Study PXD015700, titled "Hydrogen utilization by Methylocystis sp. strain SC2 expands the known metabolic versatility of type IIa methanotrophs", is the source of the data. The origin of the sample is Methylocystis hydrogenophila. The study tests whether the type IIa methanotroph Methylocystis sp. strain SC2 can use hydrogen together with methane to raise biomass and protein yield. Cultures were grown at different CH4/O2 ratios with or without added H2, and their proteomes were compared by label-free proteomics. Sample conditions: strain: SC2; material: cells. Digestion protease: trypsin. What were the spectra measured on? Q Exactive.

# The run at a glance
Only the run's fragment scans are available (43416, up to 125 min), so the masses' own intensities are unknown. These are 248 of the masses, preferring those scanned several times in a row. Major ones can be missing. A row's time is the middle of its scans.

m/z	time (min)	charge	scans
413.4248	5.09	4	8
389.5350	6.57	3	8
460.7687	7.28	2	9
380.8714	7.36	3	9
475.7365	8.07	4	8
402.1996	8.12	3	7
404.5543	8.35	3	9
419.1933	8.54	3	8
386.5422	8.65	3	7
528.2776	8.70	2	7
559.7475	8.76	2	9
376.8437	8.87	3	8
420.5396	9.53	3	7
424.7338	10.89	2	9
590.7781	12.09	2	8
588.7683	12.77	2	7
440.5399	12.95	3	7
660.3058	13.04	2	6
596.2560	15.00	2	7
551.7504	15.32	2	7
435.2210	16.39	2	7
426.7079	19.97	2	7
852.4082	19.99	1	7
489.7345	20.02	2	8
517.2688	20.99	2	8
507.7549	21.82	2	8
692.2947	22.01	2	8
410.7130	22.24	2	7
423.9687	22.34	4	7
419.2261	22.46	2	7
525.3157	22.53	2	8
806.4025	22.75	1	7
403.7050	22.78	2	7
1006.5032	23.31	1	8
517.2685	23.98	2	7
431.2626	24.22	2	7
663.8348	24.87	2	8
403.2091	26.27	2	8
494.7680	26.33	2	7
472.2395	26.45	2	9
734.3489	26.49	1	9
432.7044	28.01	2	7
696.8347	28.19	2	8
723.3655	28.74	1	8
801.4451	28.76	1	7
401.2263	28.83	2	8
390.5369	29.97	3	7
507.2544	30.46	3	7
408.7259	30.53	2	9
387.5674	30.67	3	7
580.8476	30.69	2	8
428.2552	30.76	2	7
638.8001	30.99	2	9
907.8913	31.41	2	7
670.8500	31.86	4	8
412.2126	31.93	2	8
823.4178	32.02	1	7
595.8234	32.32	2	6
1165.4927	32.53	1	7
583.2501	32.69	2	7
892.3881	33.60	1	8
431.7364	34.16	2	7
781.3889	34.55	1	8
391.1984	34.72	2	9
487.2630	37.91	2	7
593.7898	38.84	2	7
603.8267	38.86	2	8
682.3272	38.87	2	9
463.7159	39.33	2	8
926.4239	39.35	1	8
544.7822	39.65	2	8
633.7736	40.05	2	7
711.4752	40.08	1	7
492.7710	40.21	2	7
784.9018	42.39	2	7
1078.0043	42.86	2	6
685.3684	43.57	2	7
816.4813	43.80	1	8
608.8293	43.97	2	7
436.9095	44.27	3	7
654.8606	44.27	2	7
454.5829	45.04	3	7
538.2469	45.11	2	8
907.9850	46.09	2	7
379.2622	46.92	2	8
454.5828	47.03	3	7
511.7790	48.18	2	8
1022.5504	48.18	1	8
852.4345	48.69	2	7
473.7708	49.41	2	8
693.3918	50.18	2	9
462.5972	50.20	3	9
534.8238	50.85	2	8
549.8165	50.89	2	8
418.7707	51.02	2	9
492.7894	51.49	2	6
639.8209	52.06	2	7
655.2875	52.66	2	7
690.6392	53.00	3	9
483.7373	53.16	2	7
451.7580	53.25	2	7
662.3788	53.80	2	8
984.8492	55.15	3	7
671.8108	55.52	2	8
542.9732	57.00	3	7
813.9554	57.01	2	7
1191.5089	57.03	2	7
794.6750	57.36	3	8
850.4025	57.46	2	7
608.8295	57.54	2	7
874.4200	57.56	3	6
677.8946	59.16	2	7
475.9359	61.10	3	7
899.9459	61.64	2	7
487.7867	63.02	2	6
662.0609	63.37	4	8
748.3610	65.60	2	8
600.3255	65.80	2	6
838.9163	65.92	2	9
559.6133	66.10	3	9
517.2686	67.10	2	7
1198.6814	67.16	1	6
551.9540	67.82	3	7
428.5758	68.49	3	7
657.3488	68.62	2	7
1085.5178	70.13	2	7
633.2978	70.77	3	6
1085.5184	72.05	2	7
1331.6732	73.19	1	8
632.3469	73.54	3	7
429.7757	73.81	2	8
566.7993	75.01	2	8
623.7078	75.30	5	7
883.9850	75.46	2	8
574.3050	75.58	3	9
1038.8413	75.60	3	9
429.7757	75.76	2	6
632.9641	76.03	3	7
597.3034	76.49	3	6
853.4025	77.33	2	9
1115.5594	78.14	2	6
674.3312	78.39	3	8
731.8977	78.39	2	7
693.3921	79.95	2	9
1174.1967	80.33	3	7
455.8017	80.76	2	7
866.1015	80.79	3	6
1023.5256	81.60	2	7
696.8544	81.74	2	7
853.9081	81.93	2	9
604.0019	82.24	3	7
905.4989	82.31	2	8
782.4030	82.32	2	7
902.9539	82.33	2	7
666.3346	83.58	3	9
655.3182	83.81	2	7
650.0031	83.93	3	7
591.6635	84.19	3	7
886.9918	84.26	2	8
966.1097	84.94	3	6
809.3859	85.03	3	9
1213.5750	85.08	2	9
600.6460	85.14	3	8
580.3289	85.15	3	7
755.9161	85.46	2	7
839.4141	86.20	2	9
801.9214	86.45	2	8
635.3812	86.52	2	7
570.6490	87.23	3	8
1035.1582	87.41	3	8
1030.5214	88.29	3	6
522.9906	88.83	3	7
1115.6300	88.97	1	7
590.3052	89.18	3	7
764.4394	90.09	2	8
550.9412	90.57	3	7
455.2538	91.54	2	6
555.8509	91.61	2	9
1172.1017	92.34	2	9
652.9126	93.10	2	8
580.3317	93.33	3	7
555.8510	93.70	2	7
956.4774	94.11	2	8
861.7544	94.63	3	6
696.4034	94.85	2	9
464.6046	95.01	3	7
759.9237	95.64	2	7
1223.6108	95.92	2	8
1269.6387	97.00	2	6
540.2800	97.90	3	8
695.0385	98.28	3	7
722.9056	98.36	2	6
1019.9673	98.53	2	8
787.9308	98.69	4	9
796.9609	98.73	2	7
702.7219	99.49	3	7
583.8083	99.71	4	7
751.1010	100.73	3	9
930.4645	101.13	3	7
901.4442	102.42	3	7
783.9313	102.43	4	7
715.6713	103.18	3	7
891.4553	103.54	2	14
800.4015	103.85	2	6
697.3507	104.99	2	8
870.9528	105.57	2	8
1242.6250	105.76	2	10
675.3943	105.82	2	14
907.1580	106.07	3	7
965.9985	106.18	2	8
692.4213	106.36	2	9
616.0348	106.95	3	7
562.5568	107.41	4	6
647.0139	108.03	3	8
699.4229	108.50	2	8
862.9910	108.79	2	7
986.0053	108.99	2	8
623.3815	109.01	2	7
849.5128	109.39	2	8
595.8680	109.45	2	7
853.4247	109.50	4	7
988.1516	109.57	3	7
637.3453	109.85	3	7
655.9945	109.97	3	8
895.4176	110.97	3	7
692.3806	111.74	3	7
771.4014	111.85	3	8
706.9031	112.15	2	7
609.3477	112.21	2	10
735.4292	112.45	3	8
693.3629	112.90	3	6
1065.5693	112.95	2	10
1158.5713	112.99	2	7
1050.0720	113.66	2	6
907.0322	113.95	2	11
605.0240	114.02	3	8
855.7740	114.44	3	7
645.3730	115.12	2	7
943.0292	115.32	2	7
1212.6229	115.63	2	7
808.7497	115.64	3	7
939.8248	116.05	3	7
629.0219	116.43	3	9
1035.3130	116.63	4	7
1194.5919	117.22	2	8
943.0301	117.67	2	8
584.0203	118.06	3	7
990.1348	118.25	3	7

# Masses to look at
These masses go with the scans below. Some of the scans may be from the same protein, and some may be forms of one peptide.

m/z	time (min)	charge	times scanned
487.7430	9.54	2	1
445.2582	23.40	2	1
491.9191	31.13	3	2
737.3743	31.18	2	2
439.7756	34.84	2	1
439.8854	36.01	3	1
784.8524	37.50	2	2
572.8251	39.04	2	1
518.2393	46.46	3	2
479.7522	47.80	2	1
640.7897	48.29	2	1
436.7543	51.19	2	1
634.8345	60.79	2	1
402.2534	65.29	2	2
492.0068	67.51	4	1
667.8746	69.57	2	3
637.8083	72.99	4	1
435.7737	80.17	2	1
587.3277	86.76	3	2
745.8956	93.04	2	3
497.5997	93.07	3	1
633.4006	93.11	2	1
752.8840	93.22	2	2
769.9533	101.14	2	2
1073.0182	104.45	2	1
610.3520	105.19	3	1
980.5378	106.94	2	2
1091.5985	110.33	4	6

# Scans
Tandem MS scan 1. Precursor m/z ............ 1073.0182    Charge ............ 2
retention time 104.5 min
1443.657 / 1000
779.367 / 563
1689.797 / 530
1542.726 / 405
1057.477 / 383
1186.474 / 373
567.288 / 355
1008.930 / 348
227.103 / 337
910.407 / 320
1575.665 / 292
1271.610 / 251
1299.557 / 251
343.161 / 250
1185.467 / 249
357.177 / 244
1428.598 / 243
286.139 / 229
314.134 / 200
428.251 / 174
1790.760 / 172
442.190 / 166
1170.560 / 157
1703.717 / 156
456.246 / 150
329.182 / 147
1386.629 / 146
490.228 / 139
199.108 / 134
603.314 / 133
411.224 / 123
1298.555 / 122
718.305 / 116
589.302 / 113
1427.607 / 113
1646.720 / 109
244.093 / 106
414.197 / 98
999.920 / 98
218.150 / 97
Rank 1: IGDAVFVGDTLFMPDYGTAR
Reliability: 0.75
Runners-up: IGDAVFVGDTIFMPDYGTAR (0.20)
I/L variants: identical fragment masses.
Peak identities under the best match: int GDA = 244.093 | b3 = 286.139 | a4 = 329.182 | int GDAV = 343.161 | b4 = 357.177 | a5 = 428.251 | b5 = 456.246 | y5 = 567.288 | b6 = 603.314 | y7 = 779.367 | y8 = 910.407 | y9 = 1057.477 | y10 = 1170.560 | y11 = 1271.610 | y12 = 1386.629 | y13 = 1443.657 | y14 = 1542.726 | y15 = 1689.797

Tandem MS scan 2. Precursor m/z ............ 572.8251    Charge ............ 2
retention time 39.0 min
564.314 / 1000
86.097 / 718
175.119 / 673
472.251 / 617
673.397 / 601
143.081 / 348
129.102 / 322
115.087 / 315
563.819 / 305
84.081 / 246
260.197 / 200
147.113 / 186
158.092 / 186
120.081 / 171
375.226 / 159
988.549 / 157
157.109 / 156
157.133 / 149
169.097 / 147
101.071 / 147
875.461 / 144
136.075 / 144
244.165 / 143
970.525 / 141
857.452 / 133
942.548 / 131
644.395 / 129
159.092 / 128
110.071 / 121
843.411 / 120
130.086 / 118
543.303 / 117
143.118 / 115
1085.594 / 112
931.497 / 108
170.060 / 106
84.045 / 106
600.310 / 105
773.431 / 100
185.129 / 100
Rank 1: RLSDQISGLR
Reliability: 0.99
Runners-up: nothing close
Peak identities: imm(Q-NH3) = 84.045 | imm(L/I) = 86.097 | imm(Q) = 101.071 | y1-H2O = 157.109 | y1-NH3 = 158.092 | y1 = 175.119 | b4 = 472.251 | parent-H2O 2+ = 563.819 | parent-NH3 2+ = 564.314 | b5 = 600.310 | y6 = 673.397 | b8 = 857.452 | y8 = 875.461 | b9 = 970.525 | y9 = 988.549

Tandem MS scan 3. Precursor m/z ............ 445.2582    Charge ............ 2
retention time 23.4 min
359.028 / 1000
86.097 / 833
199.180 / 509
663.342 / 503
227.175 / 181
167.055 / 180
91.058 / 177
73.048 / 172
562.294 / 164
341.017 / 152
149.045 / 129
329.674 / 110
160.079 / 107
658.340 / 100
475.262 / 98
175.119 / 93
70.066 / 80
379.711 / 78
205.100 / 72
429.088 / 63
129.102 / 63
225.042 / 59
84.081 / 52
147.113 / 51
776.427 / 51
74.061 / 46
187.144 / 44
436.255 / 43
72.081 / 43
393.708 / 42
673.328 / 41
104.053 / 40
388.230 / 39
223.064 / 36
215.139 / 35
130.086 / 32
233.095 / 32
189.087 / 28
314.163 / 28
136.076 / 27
Rank 1: LLTSSAAAR
Reliability: 0.99
Runners-up: nothing close
Peak identities: imm(T) = 74.061 | imm(L/I) = 86.097 | y1 = 175.119 | int LT-CO = 187.144 | int TS = 189.087 | a2 = 199.180 | int LT = 215.139 | b2 = 227.175 | y8-H2O 2+ = 379.711 | y4 = 388.230 | parent-H2O 2+ = 436.255 | y5 = 475.262 | y6 = 562.294 | y7 = 663.342 | y8 = 776.427

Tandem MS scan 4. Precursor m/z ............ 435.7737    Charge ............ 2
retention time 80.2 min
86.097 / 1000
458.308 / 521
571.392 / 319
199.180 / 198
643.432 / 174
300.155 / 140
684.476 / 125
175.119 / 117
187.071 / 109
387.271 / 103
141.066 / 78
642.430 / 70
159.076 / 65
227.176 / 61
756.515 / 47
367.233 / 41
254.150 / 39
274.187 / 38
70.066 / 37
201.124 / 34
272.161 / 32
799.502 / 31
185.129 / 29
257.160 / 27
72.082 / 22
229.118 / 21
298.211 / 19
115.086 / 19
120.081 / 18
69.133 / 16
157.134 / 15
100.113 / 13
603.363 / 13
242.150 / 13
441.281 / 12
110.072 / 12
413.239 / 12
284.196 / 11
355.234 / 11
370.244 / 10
Rank 1: ADLLALVR
Reliability: 0.99
Runners-up: nothing close
Peak identities: imm(V) = 72.082 | imm(L/I) = 86.097 | int LA-CO = 157.134 | a2 = 159.076 | y1 = 175.119 | int LA = 185.129 | b2 = 187.071 | int LL-CO = 199.180 | int DL-CO = 201.124 | int LL = 227.176 | int DL = 229.118 | y2-NH3 = 257.160 | a3 = 272.161 | y2 = 274.187 | int ALV = 284.196 | int LLA = 298.211 | b3 = 300.155 | y3-NH3 = 370.244 | y3 = 387.271 | b4 = 413.239 | y4-NH3 = 441.281 | y4 = 458.308 | y5 = 571.392 | y6 = 684.476 | y7 = 799.502

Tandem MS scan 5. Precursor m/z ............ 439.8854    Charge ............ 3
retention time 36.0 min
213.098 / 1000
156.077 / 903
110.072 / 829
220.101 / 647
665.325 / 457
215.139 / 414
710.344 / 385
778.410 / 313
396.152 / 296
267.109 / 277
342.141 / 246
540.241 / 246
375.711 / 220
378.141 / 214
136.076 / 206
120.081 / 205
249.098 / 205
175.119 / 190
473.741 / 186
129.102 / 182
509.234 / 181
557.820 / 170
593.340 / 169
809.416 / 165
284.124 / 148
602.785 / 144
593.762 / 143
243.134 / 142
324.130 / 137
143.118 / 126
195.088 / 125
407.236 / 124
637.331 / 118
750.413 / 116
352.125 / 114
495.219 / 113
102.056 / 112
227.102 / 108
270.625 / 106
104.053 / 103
Rank 1: LEEHVGLTPEGH
Reliability: 0.99
Runners-up: nothing close
Peak identities: imm(E) = 102.056 | imm(H) = 110.072 | y1 = 156.077 | y2-H2O = 195.088 | y2 = 213.098 | a2 = 215.139 | y4 2+ = 220.101 | int PE = 227.102 | b2 = 243.134 | int EH-H2O = 249.098 | int EH = 267.109 | y5 2+ = 270.625 | int PEG = 284.124 | y3-H2O = 324.130 | y3 = 342.141 | int EEH-H2O = 378.141 | int EEH = 396.152 | y9 2+ = 473.741 | int EEHV = 495.219 | b4 = 509.234 | y5 = 540.241 | y11 2+ = 602.785 | a6 = 637.331 | b6 = 665.325 | y7 = 710.344 | a7 = 750.413 | b7 = 778.410 | y8 = 809.416

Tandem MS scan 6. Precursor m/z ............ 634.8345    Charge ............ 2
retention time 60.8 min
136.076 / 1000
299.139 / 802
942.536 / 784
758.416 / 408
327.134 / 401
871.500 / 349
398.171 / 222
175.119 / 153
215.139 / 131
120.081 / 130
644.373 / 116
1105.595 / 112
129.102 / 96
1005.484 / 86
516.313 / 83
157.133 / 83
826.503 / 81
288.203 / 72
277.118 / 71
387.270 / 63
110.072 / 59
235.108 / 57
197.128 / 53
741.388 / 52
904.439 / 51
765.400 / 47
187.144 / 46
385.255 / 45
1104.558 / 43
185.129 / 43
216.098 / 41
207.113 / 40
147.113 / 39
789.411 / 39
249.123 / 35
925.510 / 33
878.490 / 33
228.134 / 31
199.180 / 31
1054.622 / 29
Rank 1: YYALNQEVLR
Reliability: 0.99
Runners-up: nothing close
Peak identities: imm(Y) = 136.076 | int AL-CO = 157.133 | y1 = 175.119 | int AL = 185.129 | int YA-CO = 207.113 | int LN = 228.134 | int YA = 235.108 | y2 = 288.203 | a2 = 299.139 | b2 = 327.134 | y3 = 387.270 | b3 = 398.171 | y4 = 516.313 | y5 = 644.373 | y6-NH3 = 741.388 | y6 = 758.416 | y7 = 871.500 | y8-NH3 = 925.510 | y8 = 942.536 | y9 = 1105.595

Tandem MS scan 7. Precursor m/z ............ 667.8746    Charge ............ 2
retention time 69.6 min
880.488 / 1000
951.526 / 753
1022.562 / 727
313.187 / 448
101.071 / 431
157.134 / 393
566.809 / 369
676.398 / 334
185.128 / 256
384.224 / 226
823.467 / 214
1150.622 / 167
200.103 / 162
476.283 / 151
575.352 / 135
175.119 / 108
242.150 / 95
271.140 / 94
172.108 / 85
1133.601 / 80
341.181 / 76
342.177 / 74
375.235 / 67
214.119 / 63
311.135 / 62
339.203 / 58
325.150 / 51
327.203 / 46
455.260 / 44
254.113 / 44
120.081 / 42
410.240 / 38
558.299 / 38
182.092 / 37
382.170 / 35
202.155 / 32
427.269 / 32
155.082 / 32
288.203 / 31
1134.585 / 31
Rank 1: ALQAAGFTVTSIR
Reliability: 0.99
Runners-up: nothing close
Peak identities: imm(Q) = 101.071 | imm(F) = 120.081 | a2 = 157.134 | int QA-CO = 172.108 | y1 = 175.119 | b2 = 185.128 | int QA = 200.103 | int LQ = 242.150 | int QAA = 271.140 | y2 = 288.203 | b3 = 313.187 | y3 = 375.235 | b4 = 384.224 | a5 = 427.269 | b5 = 455.260 | y4 = 476.283 | y11-H2O 2+ = 566.809 | y5 = 575.352 | y6 = 676.398 | y7 = 823.467 | y8 = 880.488 | y9 = 951.526 | y10 = 1022.562 | y11-NH3 = 1133.601 | y11 = 1150.622

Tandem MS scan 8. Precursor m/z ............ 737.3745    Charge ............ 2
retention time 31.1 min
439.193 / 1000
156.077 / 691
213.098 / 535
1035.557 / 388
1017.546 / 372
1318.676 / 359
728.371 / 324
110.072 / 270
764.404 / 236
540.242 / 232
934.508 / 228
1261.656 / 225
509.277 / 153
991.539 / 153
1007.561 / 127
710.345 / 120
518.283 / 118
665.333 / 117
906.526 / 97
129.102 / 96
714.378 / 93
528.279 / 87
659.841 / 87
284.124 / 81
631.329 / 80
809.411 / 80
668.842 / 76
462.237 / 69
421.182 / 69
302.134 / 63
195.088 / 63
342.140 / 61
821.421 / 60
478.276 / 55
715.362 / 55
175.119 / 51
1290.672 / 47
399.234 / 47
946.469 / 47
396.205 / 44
Relative to scan 5, this peptide measures about 156.10 Da heavier. The peaks in common include that scan's y1, y2, y3, y5, y7 and y8. Moved by the same mass: scan 5's b2 to 399.234 (b3 here), b4 to 665.333 (b5 here), b6 to 821.421 (b7 here), b7 to 934.508 (b8 here).
Rank 1: RLEEHVGLTPEGH
Reliability: 0.99
Runners-up: nothing close
Peak identities: imm(H) = 110.072 | y1 = 156.077 | y2-H2O = 195.088 | y2 = 213.098 | int PEG = 284.124 | y3 = 342.140 | y8-H2O 2+ = 396.205 | b3 = 399.234 | y4-H2O = 421.182 | y4 = 439.193 | b9-H2O 2+ = 509.277 | b9 2+ = 518.283 | b4 = 528.279 | y5 = 540.242 | b11 2+ = 631.329 | b12 2+ = 659.841 | b5 = 665.333 | y7 = 710.345 | parent-H2O 2+ = 728.371 | b6 = 764.404 | y8 = 809.411 | b7 = 821.421 | b8 = 934.508 | y9 = 946.469 | a9 = 1007.561 | b9-H2O = 1017.546 | b9 = 1035.557 | b11 = 1261.656 | a12 = 1290.672 | b12 = 1318.676

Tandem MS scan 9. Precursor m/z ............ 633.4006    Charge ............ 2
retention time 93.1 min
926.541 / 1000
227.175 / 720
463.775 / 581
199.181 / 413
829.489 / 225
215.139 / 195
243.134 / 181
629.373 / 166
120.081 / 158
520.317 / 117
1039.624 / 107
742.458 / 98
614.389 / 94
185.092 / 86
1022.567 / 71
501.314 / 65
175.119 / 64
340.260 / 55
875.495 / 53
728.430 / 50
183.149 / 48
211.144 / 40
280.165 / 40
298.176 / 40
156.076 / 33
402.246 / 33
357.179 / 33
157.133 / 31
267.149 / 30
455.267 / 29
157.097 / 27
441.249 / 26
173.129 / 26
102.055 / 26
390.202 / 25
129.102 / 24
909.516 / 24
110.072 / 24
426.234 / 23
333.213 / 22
Rank 1: LLLPSIQVNIR
Reliability: 0.99
Runners-up: nothing close
Peak identities: int PS-CO = 157.097 | y1 = 175.119 | int LP-CO = 183.149 | int PS = 185.092 | a2 = 199.181 | int LP = 211.144 | b2 = 227.175 | int LPS-H2O = 280.165 | int LPS = 298.176 | b3 = 340.260 | y3 = 402.246 | int PSIQ = 426.234 | y8 2+ = 463.775 | y4 = 501.314 | y9 2+ = 520.317 | y5 = 629.373 | y6 = 742.458 | y7 = 829.489 | y8-NH3 = 909.516 | y8 = 926.541 | y9 = 1039.624
Probably co-isolated: LEFFNPIASVK, charge 2, m/z 632.85; its peaks: b2 = 243.134 | y3 = 333.213 | b3 = 390.202 | y6 = 614.389 | y7 = 728.430 | y8 = 875.495 | y9 = 1022.567

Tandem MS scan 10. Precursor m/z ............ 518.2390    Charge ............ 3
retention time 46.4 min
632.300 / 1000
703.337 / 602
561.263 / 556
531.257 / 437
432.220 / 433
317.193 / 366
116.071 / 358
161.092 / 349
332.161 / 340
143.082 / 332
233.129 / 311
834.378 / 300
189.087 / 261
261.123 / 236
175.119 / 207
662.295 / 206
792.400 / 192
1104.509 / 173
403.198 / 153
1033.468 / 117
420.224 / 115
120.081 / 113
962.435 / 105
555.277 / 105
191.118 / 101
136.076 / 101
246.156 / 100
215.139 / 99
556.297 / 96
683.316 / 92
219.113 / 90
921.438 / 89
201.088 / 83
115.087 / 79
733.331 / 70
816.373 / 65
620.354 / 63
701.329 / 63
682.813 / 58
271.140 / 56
Rank 1: STPYAAQMAAEDAAR
Reliability: 0.99
Runners-up: nothing close
Peak identities: int AA-CO = 115.087 | imm(Y) = 136.076 | int AA = 143.082 | a2 = 161.092 | y1 = 175.119 | b2 = 189.087 | int AE = 201.088 | int PY-CO = 233.129 | y2 = 246.156 | int PY = 261.123 | int AAQ = 271.140 | y3 = 317.193 | int PYA = 332.161 | int PYAA = 403.198 | y4 = 432.220 | int PYAAQ = 531.257 | y5 = 561.263 | y6 = 632.300 | int PYAAQM = 662.295 | y13 2+ = 682.813 | y13 2+ isotope = 683.316 | b7-H2O = 701.329 | y7 = 703.337 | y8-H2O = 816.373 | y8 = 834.378 | y9 = 962.435 | y10 = 1033.468 | y11 = 1104.509

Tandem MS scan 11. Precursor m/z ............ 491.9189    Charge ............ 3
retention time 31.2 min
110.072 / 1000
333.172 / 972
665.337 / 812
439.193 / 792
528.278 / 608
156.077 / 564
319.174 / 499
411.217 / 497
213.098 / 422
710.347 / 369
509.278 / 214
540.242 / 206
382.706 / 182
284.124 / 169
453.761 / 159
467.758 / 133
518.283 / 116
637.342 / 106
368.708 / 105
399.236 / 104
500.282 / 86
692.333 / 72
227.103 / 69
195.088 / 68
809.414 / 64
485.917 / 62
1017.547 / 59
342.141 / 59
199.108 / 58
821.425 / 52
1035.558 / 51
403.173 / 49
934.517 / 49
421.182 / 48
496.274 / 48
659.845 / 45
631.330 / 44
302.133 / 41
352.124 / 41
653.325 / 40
Same neutral mass as scan 8, in a different charge state and at about the same time. The peaks in common include scan 8's b12 2+, y1, y2, y3, y4, y5, y7 and y8.
Rank 1: RLEEHVGLTPEGH
Reliability: 0.99
Runners-up: nothing close
Peak identities: imm(H) = 110.072 | y1 = 156.077 | y2-H2O = 195.088 | int TP = 199.108 | y2 = 213.098 | int PE = 227.103 | int PEG = 284.124 | b5 2+ = 333.172 | y3 = 342.141 | b6 2+ = 382.706 | b3 = 399.236 | b7 2+ = 411.217 | y4-H2O = 421.182 | y4 = 439.193 | b8 2+ = 467.758 | parent-H2O 3+ = 485.917 | a4 = 500.282 | b9-H2O 2+ = 509.278 | b9 2+ = 518.283 | b4 = 528.278 | y5 = 540.242 | b11 2+ = 631.330 | a5 = 637.342 | y6 = 653.325 | b12 2+ = 659.845 | b5 = 665.337 | y7-H2O = 692.333 | y7 = 710.347 | y8 = 809.414 | b7 = 821.425 | b8 = 934.517 | b9-H2O = 1017.547 | b9 = 1035.558

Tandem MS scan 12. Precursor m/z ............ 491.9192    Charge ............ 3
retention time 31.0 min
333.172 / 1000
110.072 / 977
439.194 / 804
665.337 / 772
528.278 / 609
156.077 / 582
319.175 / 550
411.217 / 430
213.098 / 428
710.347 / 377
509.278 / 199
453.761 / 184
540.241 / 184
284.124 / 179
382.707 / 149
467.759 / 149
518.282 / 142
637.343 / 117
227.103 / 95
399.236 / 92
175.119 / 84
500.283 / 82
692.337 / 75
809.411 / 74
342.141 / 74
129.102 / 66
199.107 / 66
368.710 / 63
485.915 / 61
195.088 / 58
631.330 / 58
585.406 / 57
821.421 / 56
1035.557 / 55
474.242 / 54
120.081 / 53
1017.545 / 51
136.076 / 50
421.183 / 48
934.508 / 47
The same precursor as scan 11 and at about the same time. Shared peaks include that scan's b11 2+, y1, y2, y3, y4, y5, y7 and y8.
Rank 1: RLEEHVGLTPEGH
Reliability: 0.99
Runners-up: nothing close
Peak identities: imm(H) = 110.072 | y1 = 156.077 | y2-H2O = 195.088 | int TP = 199.107 | y2 = 213.098 | int PE = 227.103 | int PEG = 284.124 | b5 2+ = 333.172 | y3 = 342.141 | b6 2+ = 382.707 | b3 = 399.236 | b7 2+ = 411.217 | y4-H2O = 421.183 | y4 = 439.194 | b8 2+ = 467.759 | parent-H2O 3+ = 485.915 | a4 = 500.283 | b9-H2O 2+ = 509.278 | b9 2+ = 518.282 | b4 = 528.278 | y5 = 540.241 | b11 2+ = 631.330 | a5 = 637.343 | b5 = 665.337 | y7-H2O = 692.337 | y7 = 710.347 | y8 = 809.411 | b7 = 821.421 | b8 = 934.508 | b9-H2O = 1017.545 | b9 = 1035.557

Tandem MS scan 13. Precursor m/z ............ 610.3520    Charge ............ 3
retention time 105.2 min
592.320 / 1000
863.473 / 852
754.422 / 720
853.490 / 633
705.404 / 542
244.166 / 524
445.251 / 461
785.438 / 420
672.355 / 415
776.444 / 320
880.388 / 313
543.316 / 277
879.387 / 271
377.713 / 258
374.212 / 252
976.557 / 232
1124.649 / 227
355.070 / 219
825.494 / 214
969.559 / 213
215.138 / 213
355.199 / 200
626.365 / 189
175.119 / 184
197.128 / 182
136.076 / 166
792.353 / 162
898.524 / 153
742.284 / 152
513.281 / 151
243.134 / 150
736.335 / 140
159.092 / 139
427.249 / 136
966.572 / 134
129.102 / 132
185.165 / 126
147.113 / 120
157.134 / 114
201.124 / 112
Rank 1: IRNELQVLSALFAAQR
Reliability: 0.99
Runners-up: nothing close
Peak identities: y1 = 175.119 | int LS = 201.124 | int EL-CO = 215.138 | int EL = 243.134 | y3 = 374.212 | b6 2+ = 377.713 | b7 2+ = 427.249 | y4 = 445.251 | b4 = 513.281 | y5 = 592.320 | b5 = 626.365 | y6 = 705.404 | b6 = 754.422 | y7 = 776.444 | a7 = 825.494 | b7 = 853.490 | y8 = 863.473 | b8 = 966.572 | y9 = 976.557 | b10 = 1124.649

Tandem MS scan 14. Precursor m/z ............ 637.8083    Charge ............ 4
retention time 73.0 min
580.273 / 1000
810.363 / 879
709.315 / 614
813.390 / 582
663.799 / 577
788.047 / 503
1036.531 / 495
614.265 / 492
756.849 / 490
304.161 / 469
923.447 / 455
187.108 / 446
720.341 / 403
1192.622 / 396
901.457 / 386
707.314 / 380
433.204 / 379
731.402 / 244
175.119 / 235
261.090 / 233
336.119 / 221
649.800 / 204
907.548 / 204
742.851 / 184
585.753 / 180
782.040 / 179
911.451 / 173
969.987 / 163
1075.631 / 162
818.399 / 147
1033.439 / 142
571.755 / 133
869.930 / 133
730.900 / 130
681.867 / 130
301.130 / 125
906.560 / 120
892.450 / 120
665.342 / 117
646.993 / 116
Rank 1: SVMEYHSSQIGHGVLLTEFEER
Reliability: 0.99
Runners-up: nothing close
Peak identities: y1 = 175.119 | b2 = 187.108 | int ME = 261.090 | int YH = 301.130 | y2 = 304.161 | y3 = 433.204 | y4 = 580.273 | y17 3+ = 646.993 | y11 2+ = 665.342 | b13 2+ = 707.314 | y5 = 709.315 | b14 2+ = 756.849 | y20 3+ = 788.047 | y6 = 810.363 | b15 2+ = 813.390 | b16 2+ = 869.930 | y16-H2O 2+ = 892.450 | y16 2+ = 901.457 | b17-H2O 2+ = 911.451 | y7 = 923.447 | y17 2+ = 969.987 | y8 = 1036.531 | y10 = 1192.622

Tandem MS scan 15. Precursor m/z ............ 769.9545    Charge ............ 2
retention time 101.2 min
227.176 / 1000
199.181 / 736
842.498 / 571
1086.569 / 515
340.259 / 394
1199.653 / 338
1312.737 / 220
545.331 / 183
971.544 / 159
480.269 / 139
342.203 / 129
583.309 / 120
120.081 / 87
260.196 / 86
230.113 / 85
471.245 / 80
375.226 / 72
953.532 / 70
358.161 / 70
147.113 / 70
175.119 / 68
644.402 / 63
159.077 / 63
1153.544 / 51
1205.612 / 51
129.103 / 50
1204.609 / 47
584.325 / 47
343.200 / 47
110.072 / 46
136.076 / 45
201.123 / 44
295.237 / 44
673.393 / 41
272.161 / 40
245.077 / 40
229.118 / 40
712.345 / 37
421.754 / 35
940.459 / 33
Rank 1: LLLLDEPTVGLDIK
Reliability: 0.99
Runners-up: nothing close
Peak identities: y1-H2O = 129.103 | y1 = 147.113 | a2 = 199.181 | int TV = 201.123 | b2 = 227.176 | int LD = 229.118 | int DE = 245.077 | y2 = 260.196 | b3 = 340.259 | int LLD = 342.203 | int LDE = 358.161 | y3 = 375.226 | y8 2+ = 421.754 | int LLDE = 471.245 | y5 = 545.331 | int PTVGLD = 583.309 | y6 = 644.402 | y8 = 842.498 | y9-H2O = 953.532 | y9 = 971.544 | y10 = 1086.569 | y11 = 1199.653 | y12 = 1312.737

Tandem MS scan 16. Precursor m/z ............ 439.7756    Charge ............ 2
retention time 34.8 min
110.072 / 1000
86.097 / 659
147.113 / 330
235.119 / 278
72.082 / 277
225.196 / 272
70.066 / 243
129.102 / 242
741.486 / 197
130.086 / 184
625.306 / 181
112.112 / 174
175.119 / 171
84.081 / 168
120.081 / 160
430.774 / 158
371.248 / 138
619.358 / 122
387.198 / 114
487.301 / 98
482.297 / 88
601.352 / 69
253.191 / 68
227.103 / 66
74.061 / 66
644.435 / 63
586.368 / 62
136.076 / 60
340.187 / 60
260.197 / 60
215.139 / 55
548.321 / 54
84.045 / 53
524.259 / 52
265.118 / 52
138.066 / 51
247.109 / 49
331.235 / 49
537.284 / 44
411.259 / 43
Rank 1: HPTLVAIK
Reliability: 0.99
Runners-up: nothing close
Peak identities: imm(P) = 70.066 | imm(V) = 72.082 | imm(T) = 74.061 | imm(K-NH3) = 84.081 | imm(L/I) = 86.097 | imm(H) = 110.072 | y1-H2O = 129.102 | y1-NH3 = 130.086 | y1 = 147.113 | int TL = 215.139 | b2 = 235.119 | y2 = 260.197 | y3 = 331.235 | y7 2+ = 371.248 | int PTLV = 411.259 | parent-H2O 2+ = 430.774 | int PTLVA = 482.297 | b5 = 548.321 | b6-H2O = 601.352 | b6 = 619.358 | y6 = 644.435 | y7 = 741.486

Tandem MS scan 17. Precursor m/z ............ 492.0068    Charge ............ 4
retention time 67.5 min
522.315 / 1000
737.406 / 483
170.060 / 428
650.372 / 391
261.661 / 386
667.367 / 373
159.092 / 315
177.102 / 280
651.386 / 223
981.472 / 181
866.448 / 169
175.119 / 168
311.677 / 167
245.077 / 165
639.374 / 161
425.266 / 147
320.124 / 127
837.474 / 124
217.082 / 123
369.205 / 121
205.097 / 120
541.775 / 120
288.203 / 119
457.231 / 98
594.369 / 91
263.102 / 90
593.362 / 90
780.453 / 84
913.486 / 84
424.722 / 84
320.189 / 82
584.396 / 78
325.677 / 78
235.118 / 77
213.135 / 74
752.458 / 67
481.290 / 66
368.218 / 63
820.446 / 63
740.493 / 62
Rank 1: WNRPLIGFDESGAPHLR
Reliability: 0.99
Runners-up: nothing close
Peak identities: imm(W) = 159.092 | y1 = 175.119 | int GF-CO = 177.102 | int GF = 205.097 | y3 2+ = 213.135 | int ES = 217.082 | int PH = 235.118 | int DE = 245.077 | y4 2+ = 261.661 | int FD = 263.102 | y2 = 288.203 | int GFD = 320.124 | b5-NH3 2+ = 325.677 | y7 2+ = 369.205 | y8-H2O 2+ = 424.722 | y3 = 425.266 | b3 = 457.231 | int NRPL = 481.290 | y4 = 522.315 | b9-NH3 2+ = 541.775 | a5 = 639.374 | y6 = 650.372 | b5 = 667.367 | y7 = 737.406 | a6 = 752.458 | b6 = 780.453 | b7-NH3 = 820.446 | b7 = 837.474 | y8 = 866.448 | y9 = 981.472

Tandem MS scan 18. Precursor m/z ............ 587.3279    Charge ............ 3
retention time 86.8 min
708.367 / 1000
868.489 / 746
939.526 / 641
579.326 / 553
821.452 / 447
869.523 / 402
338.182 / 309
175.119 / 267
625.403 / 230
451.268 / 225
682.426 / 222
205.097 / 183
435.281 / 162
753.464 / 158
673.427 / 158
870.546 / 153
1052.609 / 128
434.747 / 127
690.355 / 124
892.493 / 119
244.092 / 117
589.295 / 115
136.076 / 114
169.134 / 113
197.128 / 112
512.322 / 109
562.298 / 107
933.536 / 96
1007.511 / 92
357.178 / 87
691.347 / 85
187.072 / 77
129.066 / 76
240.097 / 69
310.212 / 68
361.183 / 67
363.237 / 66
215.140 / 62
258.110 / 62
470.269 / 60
Rank 1: LRELLGADALEQLYR
Reliability: 0.99
Runners-up: nothing close
Peak identities: int GA = 129.066 | imm(Y) = 136.076 | y1 = 175.119 | int AD = 187.072 | int EQ-H2O = 240.097 | int GAD = 244.092 | int EQ = 258.110 | y2 = 338.182 | int LGAD = 357.178 | b8 2+ = 434.747 | y3 = 451.268 | b9 2+ = 470.269 | b4 = 512.322 | y4-NH3 = 562.298 | y4 = 579.326 | b5 = 625.403 | b6 = 682.426 | y5-H2O = 690.355 | y5-NH3 = 691.347 | y5 = 708.367 | b7 = 753.464 | y6 = 821.452 | b8 = 868.489 | y7 = 892.493 | b9 = 939.526 | y8 = 1007.511 | b10 = 1052.609

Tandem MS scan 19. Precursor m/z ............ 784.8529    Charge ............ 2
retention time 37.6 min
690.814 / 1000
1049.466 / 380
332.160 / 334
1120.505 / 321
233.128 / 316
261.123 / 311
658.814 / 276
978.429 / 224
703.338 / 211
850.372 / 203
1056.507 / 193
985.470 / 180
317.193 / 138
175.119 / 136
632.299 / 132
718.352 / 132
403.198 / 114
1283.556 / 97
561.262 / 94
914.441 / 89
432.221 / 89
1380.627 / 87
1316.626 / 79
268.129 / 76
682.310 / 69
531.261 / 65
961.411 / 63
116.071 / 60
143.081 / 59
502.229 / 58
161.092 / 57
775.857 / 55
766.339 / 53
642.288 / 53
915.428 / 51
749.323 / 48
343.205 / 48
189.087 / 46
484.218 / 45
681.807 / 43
Relative to scan 10, the neutral mass is about 16.00 Da heavier. Recurring here: that scan's b2, y1, y3, y4, y5, y6 and y7. Shifted by that mass, divided by the ion's charge: that scan's y8 to 850.372, y9 to 978.429, y10 to 1049.466, y11 to 1120.505, y13 2+ to 690.814.
Rank 1: STPYAAQM(+15.99)AAEDAAR
Reliability: 0.99
Runners-up: nothing close
Peak identities: int AA = 143.081 | a2 = 161.092 | y1 = 175.119 | b2 = 189.087 | int PY-CO = 233.128 | int PY = 261.123 | b3-H2O = 268.129 | y3 = 317.193 | int PYA = 332.160 | int PYAA = 403.198 | y4 = 432.221 | b5-H2O = 502.229 | y5 = 561.262 | y6 = 632.299 | y12 2+ = 642.288 | y13-CH4SO 2+ = 658.814 | y13-H2O 2+ = 681.807 | y13-H2O 2+ isotope = 682.310 | y13 2+ = 690.814 | y7 = 703.338 | y8 = 850.372 | y9-NH3 = 961.411 | y9 = 978.429 | y10-CH4SO = 985.470 | y10 = 1049.466 | y11-CH4SO = 1056.507 | y11 = 1120.505 | y13-CH4SO = 1316.626 | y13 = 1380.627

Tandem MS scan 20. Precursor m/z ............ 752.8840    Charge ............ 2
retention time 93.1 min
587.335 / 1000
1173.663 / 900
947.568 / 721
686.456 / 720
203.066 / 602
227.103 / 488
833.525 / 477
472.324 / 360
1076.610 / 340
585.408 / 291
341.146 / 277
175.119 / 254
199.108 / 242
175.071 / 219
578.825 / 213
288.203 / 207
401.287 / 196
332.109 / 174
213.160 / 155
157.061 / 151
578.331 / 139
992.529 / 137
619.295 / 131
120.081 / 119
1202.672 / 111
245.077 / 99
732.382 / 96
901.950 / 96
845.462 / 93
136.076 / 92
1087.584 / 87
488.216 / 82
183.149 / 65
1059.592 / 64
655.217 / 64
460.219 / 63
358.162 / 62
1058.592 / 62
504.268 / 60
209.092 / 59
Rank 1: SDEPENFTLALLR
Reliability: 0.99
Runners-up: nothing close
Peak identities: imm(F) = 120.081 | a2 = 175.071 | y1 = 175.119 | int EP-CO = 199.108 | b2 = 203.066 | int EP-H2O = 209.092 | int EP = 227.103 | int DE = 245.077 | y2 = 288.203 | b3 = 332.109 | int PEN = 341.146 | y3 = 401.287 | y4 = 472.324 | int PENF = 488.216 | y10-H2O 2+ = 578.331 | y10-NH3 2+ = 578.825 | y5 = 585.408 | y10 2+ = 587.335 | b6-NH3 = 655.217 | y6 = 686.456 | y7 = 833.525 | y8 = 947.568 | y9-H2O = 1058.592 | y9-NH3 = 1059.592 | y9 = 1076.610 | y10 = 1173.663

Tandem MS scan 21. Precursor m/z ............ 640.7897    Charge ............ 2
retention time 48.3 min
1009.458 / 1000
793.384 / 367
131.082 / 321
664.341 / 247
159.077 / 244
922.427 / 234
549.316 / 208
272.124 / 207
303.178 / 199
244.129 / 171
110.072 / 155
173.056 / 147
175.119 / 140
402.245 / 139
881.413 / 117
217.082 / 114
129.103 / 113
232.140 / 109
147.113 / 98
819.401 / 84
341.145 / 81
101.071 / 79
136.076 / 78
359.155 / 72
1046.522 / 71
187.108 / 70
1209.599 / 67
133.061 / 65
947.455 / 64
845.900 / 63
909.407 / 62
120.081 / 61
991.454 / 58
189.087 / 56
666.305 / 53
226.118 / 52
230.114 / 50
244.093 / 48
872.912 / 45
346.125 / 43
Rank 1: DGVSEEDFVAGR
Reliability: 0.99
Runners-up: nothing close
Peak identities: imm(F) = 120.081 | b2 = 173.056 | y1 = 175.119 | int VS = 187.108 | int SE-CO = 189.087 | int SE = 217.082 | y2 = 232.140 | a3 = 244.129 | b3 = 272.124 | y3 = 303.178 | b4-H2O = 341.145 | int SEE = 346.125 | b4 = 359.155 | y4 = 402.245 | y5 = 549.316 | y6 = 664.341 | y7 = 793.384 | y8 = 922.427 | y9-H2O = 991.454 | y9 = 1009.458

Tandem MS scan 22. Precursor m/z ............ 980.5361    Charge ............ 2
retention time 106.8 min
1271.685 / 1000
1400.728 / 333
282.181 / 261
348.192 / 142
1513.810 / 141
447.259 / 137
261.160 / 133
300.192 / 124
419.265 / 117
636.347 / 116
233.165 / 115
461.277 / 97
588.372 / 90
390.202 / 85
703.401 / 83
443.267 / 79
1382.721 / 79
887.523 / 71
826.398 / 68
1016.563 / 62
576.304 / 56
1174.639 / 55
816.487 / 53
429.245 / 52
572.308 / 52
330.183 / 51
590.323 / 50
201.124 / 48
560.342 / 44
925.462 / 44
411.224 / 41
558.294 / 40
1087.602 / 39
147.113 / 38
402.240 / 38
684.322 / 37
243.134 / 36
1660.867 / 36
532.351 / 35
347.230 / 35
Rank 1: no confident match

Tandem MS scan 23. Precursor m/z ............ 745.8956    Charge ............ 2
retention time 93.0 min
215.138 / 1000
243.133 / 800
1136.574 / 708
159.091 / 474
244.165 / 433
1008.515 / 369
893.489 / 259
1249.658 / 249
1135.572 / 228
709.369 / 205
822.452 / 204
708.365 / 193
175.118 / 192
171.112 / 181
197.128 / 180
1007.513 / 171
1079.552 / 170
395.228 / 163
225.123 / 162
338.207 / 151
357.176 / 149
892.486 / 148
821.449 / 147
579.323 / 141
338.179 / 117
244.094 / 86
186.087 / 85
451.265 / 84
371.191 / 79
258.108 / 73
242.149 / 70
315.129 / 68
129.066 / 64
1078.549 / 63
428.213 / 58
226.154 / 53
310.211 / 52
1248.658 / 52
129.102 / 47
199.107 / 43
Compared with scan 18, the neutral mass is about 269.19 Da lighter. The peaks in common include scan 18's y1, y2, y3, y4, y5, y6, y7 and y8. Moved by the same mass: scan 18's b4 to 243.133 (b2 here).
Rank 1: ELLGADALEQLYR
Reliability: 0.99
Runners-up: nothing close
Peak identities: int GA = 129.066 | int LG = 171.112 | y1 = 175.118 | a2 = 215.138 | b2-H2O = 225.123 | int QL = 242.149 | b2 = 243.133 | int GAD = 244.094 | int EQ = 258.108 | int GADA = 315.129 | y2 = 338.179 | b3-H2O = 338.207 | int LGAD = 357.176 | int LEQ = 371.191 | b4-H2O = 395.228 | y3 = 451.265 | y4 = 579.323 | y5 = 708.365 | y6 = 821.449 | y7 = 892.486 | y8 = 1007.513 | y9 = 1078.549 | y10 = 1135.572 | b11-NH3 = 1136.574 | y11 = 1248.658

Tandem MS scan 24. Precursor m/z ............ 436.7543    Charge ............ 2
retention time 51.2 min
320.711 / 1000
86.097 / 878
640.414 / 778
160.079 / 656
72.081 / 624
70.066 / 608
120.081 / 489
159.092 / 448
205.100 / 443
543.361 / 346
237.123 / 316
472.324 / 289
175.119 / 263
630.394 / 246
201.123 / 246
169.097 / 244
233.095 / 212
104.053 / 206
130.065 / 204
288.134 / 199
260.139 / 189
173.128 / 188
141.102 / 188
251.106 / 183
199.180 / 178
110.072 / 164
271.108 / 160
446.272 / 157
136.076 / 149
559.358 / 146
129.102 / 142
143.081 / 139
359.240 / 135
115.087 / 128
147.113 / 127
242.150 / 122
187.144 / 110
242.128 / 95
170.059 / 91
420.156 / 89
Rank 1: MTPALAIR
Reliability: 0.99
Runners-up: nothing close
Peak identities: imm(P) = 70.066 | imm(L/I) = 86.097 | imm(M) = 104.053 | int PA-CO = 141.102 | int PA = 169.097 | y1 = 175.119 | a2 = 205.100 | b2 = 233.095 | y6 2+ = 320.711 | y3 = 359.240 | y4 = 472.324 | y5 = 543.361 | y6 = 640.414

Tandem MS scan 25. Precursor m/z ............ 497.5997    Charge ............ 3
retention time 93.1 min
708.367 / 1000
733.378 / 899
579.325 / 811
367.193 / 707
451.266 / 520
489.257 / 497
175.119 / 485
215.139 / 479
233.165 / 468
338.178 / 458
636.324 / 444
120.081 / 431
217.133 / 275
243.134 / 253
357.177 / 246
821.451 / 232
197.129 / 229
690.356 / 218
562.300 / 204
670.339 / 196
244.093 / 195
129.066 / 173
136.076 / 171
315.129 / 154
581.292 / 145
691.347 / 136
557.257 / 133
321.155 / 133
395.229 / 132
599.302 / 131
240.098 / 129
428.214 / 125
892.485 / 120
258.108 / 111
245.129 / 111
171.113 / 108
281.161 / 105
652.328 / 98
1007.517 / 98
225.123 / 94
Same neutral mass as scan 23, in a different charge state and at about the same time. Recurring here: scan 23's y1, y2, y3, y4, y5, y6, y7 and y8.
Rank 1: ELLGADALEQLYR
Reliability: 0.99
Runners-up: nothing close
Peak identities: int GA = 129.066 | imm(Y) = 136.076 | int LG = 171.113 | y1 = 175.119 | a2 = 215.139 | b2-H2O = 225.123 | int EQ-H2O = 240.098 | b2 = 243.134 | int GAD = 244.093 | int EQ = 258.108 | int GADA = 315.129 | y2-NH3 = 321.155 | y2 = 338.178 | int LGAD = 357.177 | b4-H2O = 395.229 | y3 = 451.266 | y4-NH3 = 562.300 | y4 = 579.325 | b6-H2O = 581.292 | b6 = 599.302 | b7-H2O = 652.328 | b7 = 670.339 | y5-H2O = 690.356 | y5-NH3 = 691.347 | y5 = 708.367 | y6 = 821.451 | y7 = 892.485 | y8 = 1007.517

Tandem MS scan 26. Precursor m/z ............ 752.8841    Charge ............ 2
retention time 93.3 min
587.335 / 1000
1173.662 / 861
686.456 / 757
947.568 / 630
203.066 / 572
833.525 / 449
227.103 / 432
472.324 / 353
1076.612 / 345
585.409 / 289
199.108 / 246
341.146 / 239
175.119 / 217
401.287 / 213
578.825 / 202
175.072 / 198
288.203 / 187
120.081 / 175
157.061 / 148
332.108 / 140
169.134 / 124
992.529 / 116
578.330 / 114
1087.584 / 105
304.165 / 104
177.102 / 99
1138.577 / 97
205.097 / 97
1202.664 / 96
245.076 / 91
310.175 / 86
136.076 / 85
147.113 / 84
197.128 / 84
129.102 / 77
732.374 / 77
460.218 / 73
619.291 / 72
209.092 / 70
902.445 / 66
Same precursor as scan 20 and at about the same time. Recurring here: that scan's y4, y5, y6, y7, y8, y9, y10 and y10 2+.
Rank 1: SDEPENFTLALLR
Reliability: 0.99
Runners-up: nothing close
Peak identities: imm(F) = 120.081 | a2 = 175.072 | y1 = 175.119 | int EP-CO = 199.108 | b2 = 203.066 | int EP-H2O = 209.092 | int EP = 227.103 | int DE = 245.076 | y2 = 288.203 | b3 = 332.108 | int PEN = 341.146 | y3 = 401.287 | y4 = 472.324 | y10-H2O 2+ = 578.330 | y10-NH3 2+ = 578.825 | y5 = 585.409 | y10 2+ = 587.335 | y6 = 686.456 | y7 = 833.525 | y8 = 947.568 | y9 = 1076.612 | y10 = 1173.662

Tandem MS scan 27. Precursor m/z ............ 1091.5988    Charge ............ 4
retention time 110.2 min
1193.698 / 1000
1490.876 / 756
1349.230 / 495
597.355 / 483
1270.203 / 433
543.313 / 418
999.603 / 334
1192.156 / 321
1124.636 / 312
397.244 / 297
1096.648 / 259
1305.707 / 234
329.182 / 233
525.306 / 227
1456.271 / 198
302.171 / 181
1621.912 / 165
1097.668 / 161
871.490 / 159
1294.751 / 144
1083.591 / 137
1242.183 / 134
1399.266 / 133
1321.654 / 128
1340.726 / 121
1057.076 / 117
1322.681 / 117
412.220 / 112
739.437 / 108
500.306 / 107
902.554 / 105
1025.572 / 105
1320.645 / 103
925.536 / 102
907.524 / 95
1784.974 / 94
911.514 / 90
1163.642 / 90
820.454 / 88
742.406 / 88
Rank 1: no confident match

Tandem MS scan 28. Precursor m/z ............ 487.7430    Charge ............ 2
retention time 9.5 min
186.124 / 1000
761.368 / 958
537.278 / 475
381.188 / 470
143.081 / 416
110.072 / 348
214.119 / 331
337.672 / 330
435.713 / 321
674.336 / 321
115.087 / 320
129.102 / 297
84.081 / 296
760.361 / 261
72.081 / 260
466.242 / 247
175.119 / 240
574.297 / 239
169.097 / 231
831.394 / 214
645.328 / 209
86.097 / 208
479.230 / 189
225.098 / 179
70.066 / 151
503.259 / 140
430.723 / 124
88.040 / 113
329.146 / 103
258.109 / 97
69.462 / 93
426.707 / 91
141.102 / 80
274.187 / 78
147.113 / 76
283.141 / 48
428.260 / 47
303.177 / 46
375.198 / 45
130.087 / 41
Rank 1: NVSHAYGAR
Reliability: 0.99
Runners-up: nothing close
Peak identities: imm(V) = 72.081 | imm(H) = 110.072 | y1 = 175.119 | a2 = 186.124 | b2 = 214.119 | int SH = 225.098 | b3-H2O = 283.141 | y3 = 303.177 | y6 2+ = 337.672 | y7 2+ = 381.188 | y8 2+ = 430.723 | y4 = 466.242 | parent-NH3 2+ = 479.230 | y5 = 537.278 | y6 = 674.336 | y7 = 761.368

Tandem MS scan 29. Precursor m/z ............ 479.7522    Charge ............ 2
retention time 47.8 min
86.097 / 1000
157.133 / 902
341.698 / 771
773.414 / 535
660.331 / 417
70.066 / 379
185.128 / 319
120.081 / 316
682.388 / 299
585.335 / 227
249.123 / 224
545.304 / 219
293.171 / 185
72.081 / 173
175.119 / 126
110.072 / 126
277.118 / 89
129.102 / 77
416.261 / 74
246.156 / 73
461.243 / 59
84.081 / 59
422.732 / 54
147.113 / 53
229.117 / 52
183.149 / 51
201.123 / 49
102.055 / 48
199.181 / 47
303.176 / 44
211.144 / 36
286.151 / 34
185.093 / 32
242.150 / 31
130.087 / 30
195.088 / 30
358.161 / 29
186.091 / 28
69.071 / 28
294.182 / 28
Rank 1: FEPPIEAR
Reliability: 0.50
Runners-up: nothing close
Peak identities: imm(P) = 70.066 | imm(L/I) = 86.097 | imm(E) = 102.055 | imm(F) = 120.081 | y1 = 175.119 | int PI-CO = 183.149 | int PI = 211.144 | y2 = 246.156 | a2 = 249.123 | b2 = 277.118 | y5 2+ = 293.171 | y6 2+ = 341.698 | y5 = 585.335 | y6 = 682.388

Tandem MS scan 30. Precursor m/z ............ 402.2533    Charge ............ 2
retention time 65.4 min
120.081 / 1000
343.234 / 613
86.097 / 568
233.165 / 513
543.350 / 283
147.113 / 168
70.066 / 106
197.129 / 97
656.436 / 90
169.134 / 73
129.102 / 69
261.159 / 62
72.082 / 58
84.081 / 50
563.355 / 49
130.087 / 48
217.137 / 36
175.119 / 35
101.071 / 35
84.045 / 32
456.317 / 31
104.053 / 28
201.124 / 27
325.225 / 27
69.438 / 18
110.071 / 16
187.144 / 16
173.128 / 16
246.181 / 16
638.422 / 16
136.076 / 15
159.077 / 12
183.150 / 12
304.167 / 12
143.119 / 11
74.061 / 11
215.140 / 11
Rank 1: FLSIPVK
Reliability: 0.99
Runners-up: nothing close
Peak identities: imm(P) = 70.066 | imm(V) = 72.082 | imm(K-NH3) = 84.081 | imm(L/I) = 86.097 | imm(F) = 120.081 | y1-H2O = 129.102 | y1-NH3 = 130.087 | y1 = 147.113 | int PV-CO = 169.134 | int LS-CO = 173.128 | int PV = 197.129 | int LS = 201.124 | a2 = 233.165 | y2 = 246.181 | b2 = 261.159 | y3-H2O = 325.225 | y3 = 343.234 | y4 = 456.317 | y5 = 543.350 | y6-H2O = 638.422 | y6 = 656.436

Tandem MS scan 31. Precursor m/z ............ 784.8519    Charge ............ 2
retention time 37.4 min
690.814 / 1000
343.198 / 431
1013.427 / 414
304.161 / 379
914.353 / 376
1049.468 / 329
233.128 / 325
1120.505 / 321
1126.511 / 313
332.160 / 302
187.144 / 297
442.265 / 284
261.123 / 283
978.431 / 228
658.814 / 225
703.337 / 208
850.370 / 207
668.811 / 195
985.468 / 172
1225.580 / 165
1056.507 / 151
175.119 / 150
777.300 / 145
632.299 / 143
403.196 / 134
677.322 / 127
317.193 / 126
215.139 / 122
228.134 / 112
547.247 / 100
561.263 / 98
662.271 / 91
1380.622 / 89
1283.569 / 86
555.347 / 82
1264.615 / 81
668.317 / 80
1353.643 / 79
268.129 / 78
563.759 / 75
The same precursor as scan 19 and at about the same time. Shared peaks include scan 19's y6, y7, y8, y9, y10, y11, y13 and y13 2+.
Rank 1: STPYAAQM(+15.99)AAEDAAR
Reliability: 0.99
Runners-up: nothing close
Peak identities: y1 = 175.119 | b3-H2O = 268.129 | y3 = 317.193 | int PYA = 332.160 | int PYAA = 403.196 | y5 = 561.263 | y6 = 632.299 | y13-CH4SO 2+ = 658.814 | y13 2+ = 690.814 | y7 = 703.337 | y8 = 850.370 | y9 = 978.431 | y10-CH4SO = 985.468 | y10 = 1049.468 | y11-CH4SO = 1056.507 | y11 = 1120.505 | y12 = 1283.569 | y13 = 1380.622

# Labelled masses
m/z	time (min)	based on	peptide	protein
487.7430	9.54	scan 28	NVSHAYGAR	ATP-binding cassette domain-containing protein (A0A3G8M4I3)
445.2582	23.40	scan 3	LLTSSAAAR	TolC family protein (A0A3G8MDD3)
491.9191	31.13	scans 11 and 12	RLEEHVGLTPEGH	DUF4164 family protein (A0ABX6EI95)
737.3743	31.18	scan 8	RLEEHVGLTPEGH	DUF4164 family protein (A0ABX6EI95)
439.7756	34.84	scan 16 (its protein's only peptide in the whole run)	HPTLVAIK	NnrU family protein (A0A3G8M6T3) (rests on one peptide)
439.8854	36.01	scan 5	LEEHVGLTPEGH	DUF4164 family protein (A0ABX6EI95)
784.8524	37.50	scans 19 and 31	STPYAAQM(+15.99)AAEDAAR	rpsK
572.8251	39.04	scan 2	RLSDQISGLR	DUF4164 family protein (A0ABX6EI95)
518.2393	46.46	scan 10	STPYAAQMAAEDAAR	rpsK
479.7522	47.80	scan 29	FEPPIEAR (uncertain)	TolC family protein (A0A3G8MDD3), if the peptide is right
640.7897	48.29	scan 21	DGVSEEDFVAGR	MBL fold metallo-hydrolase (A0ABX6EIP1)
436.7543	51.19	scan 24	MTPALAIR	ATP-binding cassette domain-containing protein (A0A3G8M4I3)
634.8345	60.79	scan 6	YYALNQEVLR	Glutamate--cysteine ligase (A0ABX6EKU8)
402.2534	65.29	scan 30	FLSIPVK	MBL fold metallo-hydrolase (A0ABX6EIP1)
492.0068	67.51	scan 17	WNRPLIGFDESGAPHLR	Glutamate--cysteine ligase (A0ABX6EKU8)
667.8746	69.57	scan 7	ALQAAGFTVTSIR	rpsK
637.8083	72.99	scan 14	SVMEYHSSQIGHGVLLTEFEER	DUF4164 family protein (A0ABX6EI95)
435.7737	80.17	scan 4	ADLLALVR	ATP-binding cassette domain-containing protein (A0A3G8M4I3)
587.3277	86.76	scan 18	LRELLGADALEQLYR	Methane monooxygenase/ammonia monooxygenase subunit C (A0A3G8M5W4)
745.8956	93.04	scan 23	ELLGADALEQLYR	Methane monooxygenase/ammonia monooxygenase subunit C (A0A3G8M5W4)
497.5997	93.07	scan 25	ELLGADALEQLYR	Methane monooxygenase/ammonia monooxygenase subunit C (A0A3G8M5W4)
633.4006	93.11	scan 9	LLLPSIQVNIR	MBL fold metallo-hydrolase (A0ABX6EIP1)
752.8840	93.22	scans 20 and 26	SDEPENFTLALLR	DUF4164 family protein (A0ABX6EI95)
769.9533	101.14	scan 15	LLLLDEPTVGLDIK	ATP-binding cassette domain-containing protein (A0A3G8M4I3)
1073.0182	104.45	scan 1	IGDAVFVGDTLFMPDYGTAR (I or L uncertain)	MBL fold metallo-hydrolase (A0ABX6EIP1)
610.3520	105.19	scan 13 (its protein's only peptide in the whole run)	IRNELQVLSALFAAQR	histidine kinase (A0A3G8M7E6) (rests on one peptide)
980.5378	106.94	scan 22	not assigned	-
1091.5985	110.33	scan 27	not assigned	-

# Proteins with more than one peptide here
- Scans 1, 9, 21 and 30: 4 peptides of MBL fold metallo-hydrolase (F7D13_09800, A0ABX6EIP1, Methylocystis rosea). These scans cover residues 155-174, 233-244, 256-266 and 280-286 of its 295 residues.
- Scans 2, 5, 8, 11, 12, 14, 20 and 26: 5 peptides of DUF4164 family protein (F7D13_08660, A0ABX6EI95, Methylocystis rosea). These scans cover residues 2-14, 68-77, 79-100 and 103-115 of its 115 residues.
- Scans 4, 15, 24 and 28: 4 peptides of ATP-binding cassette domain-containing protein (EHO51_09040, A0A3G8M4I3, Methylocystis rosea). These scans cover residues 1-17, 156-169 and 172-179 of its 248 residues.
- Scans 6 and 17: 2 peptides of Glutamate--cysteine ligase (F7D13_15900, A0ABX6EKU8, Methylocystis rosea). These scans cover residues 149-158 and 302-318 of its 466 residues.
- Scans 7, 10, 19 and 31: 2 peptides of Small ribosomal subunit protein uS11 (rpsK, A0A9W6LTI4, Methylocystis echinoides). These scans cover residues 58-72 and 99-111 of its 129 residues.
- Scans 18, 23 and 25: 2 peptides of Methane monooxygenase/ammonia monooxygenase subunit C (EHO51_09665, A0A3G8M5W4, Methylocystis rosea). These scans cover residues 242-256 of its 257 residues.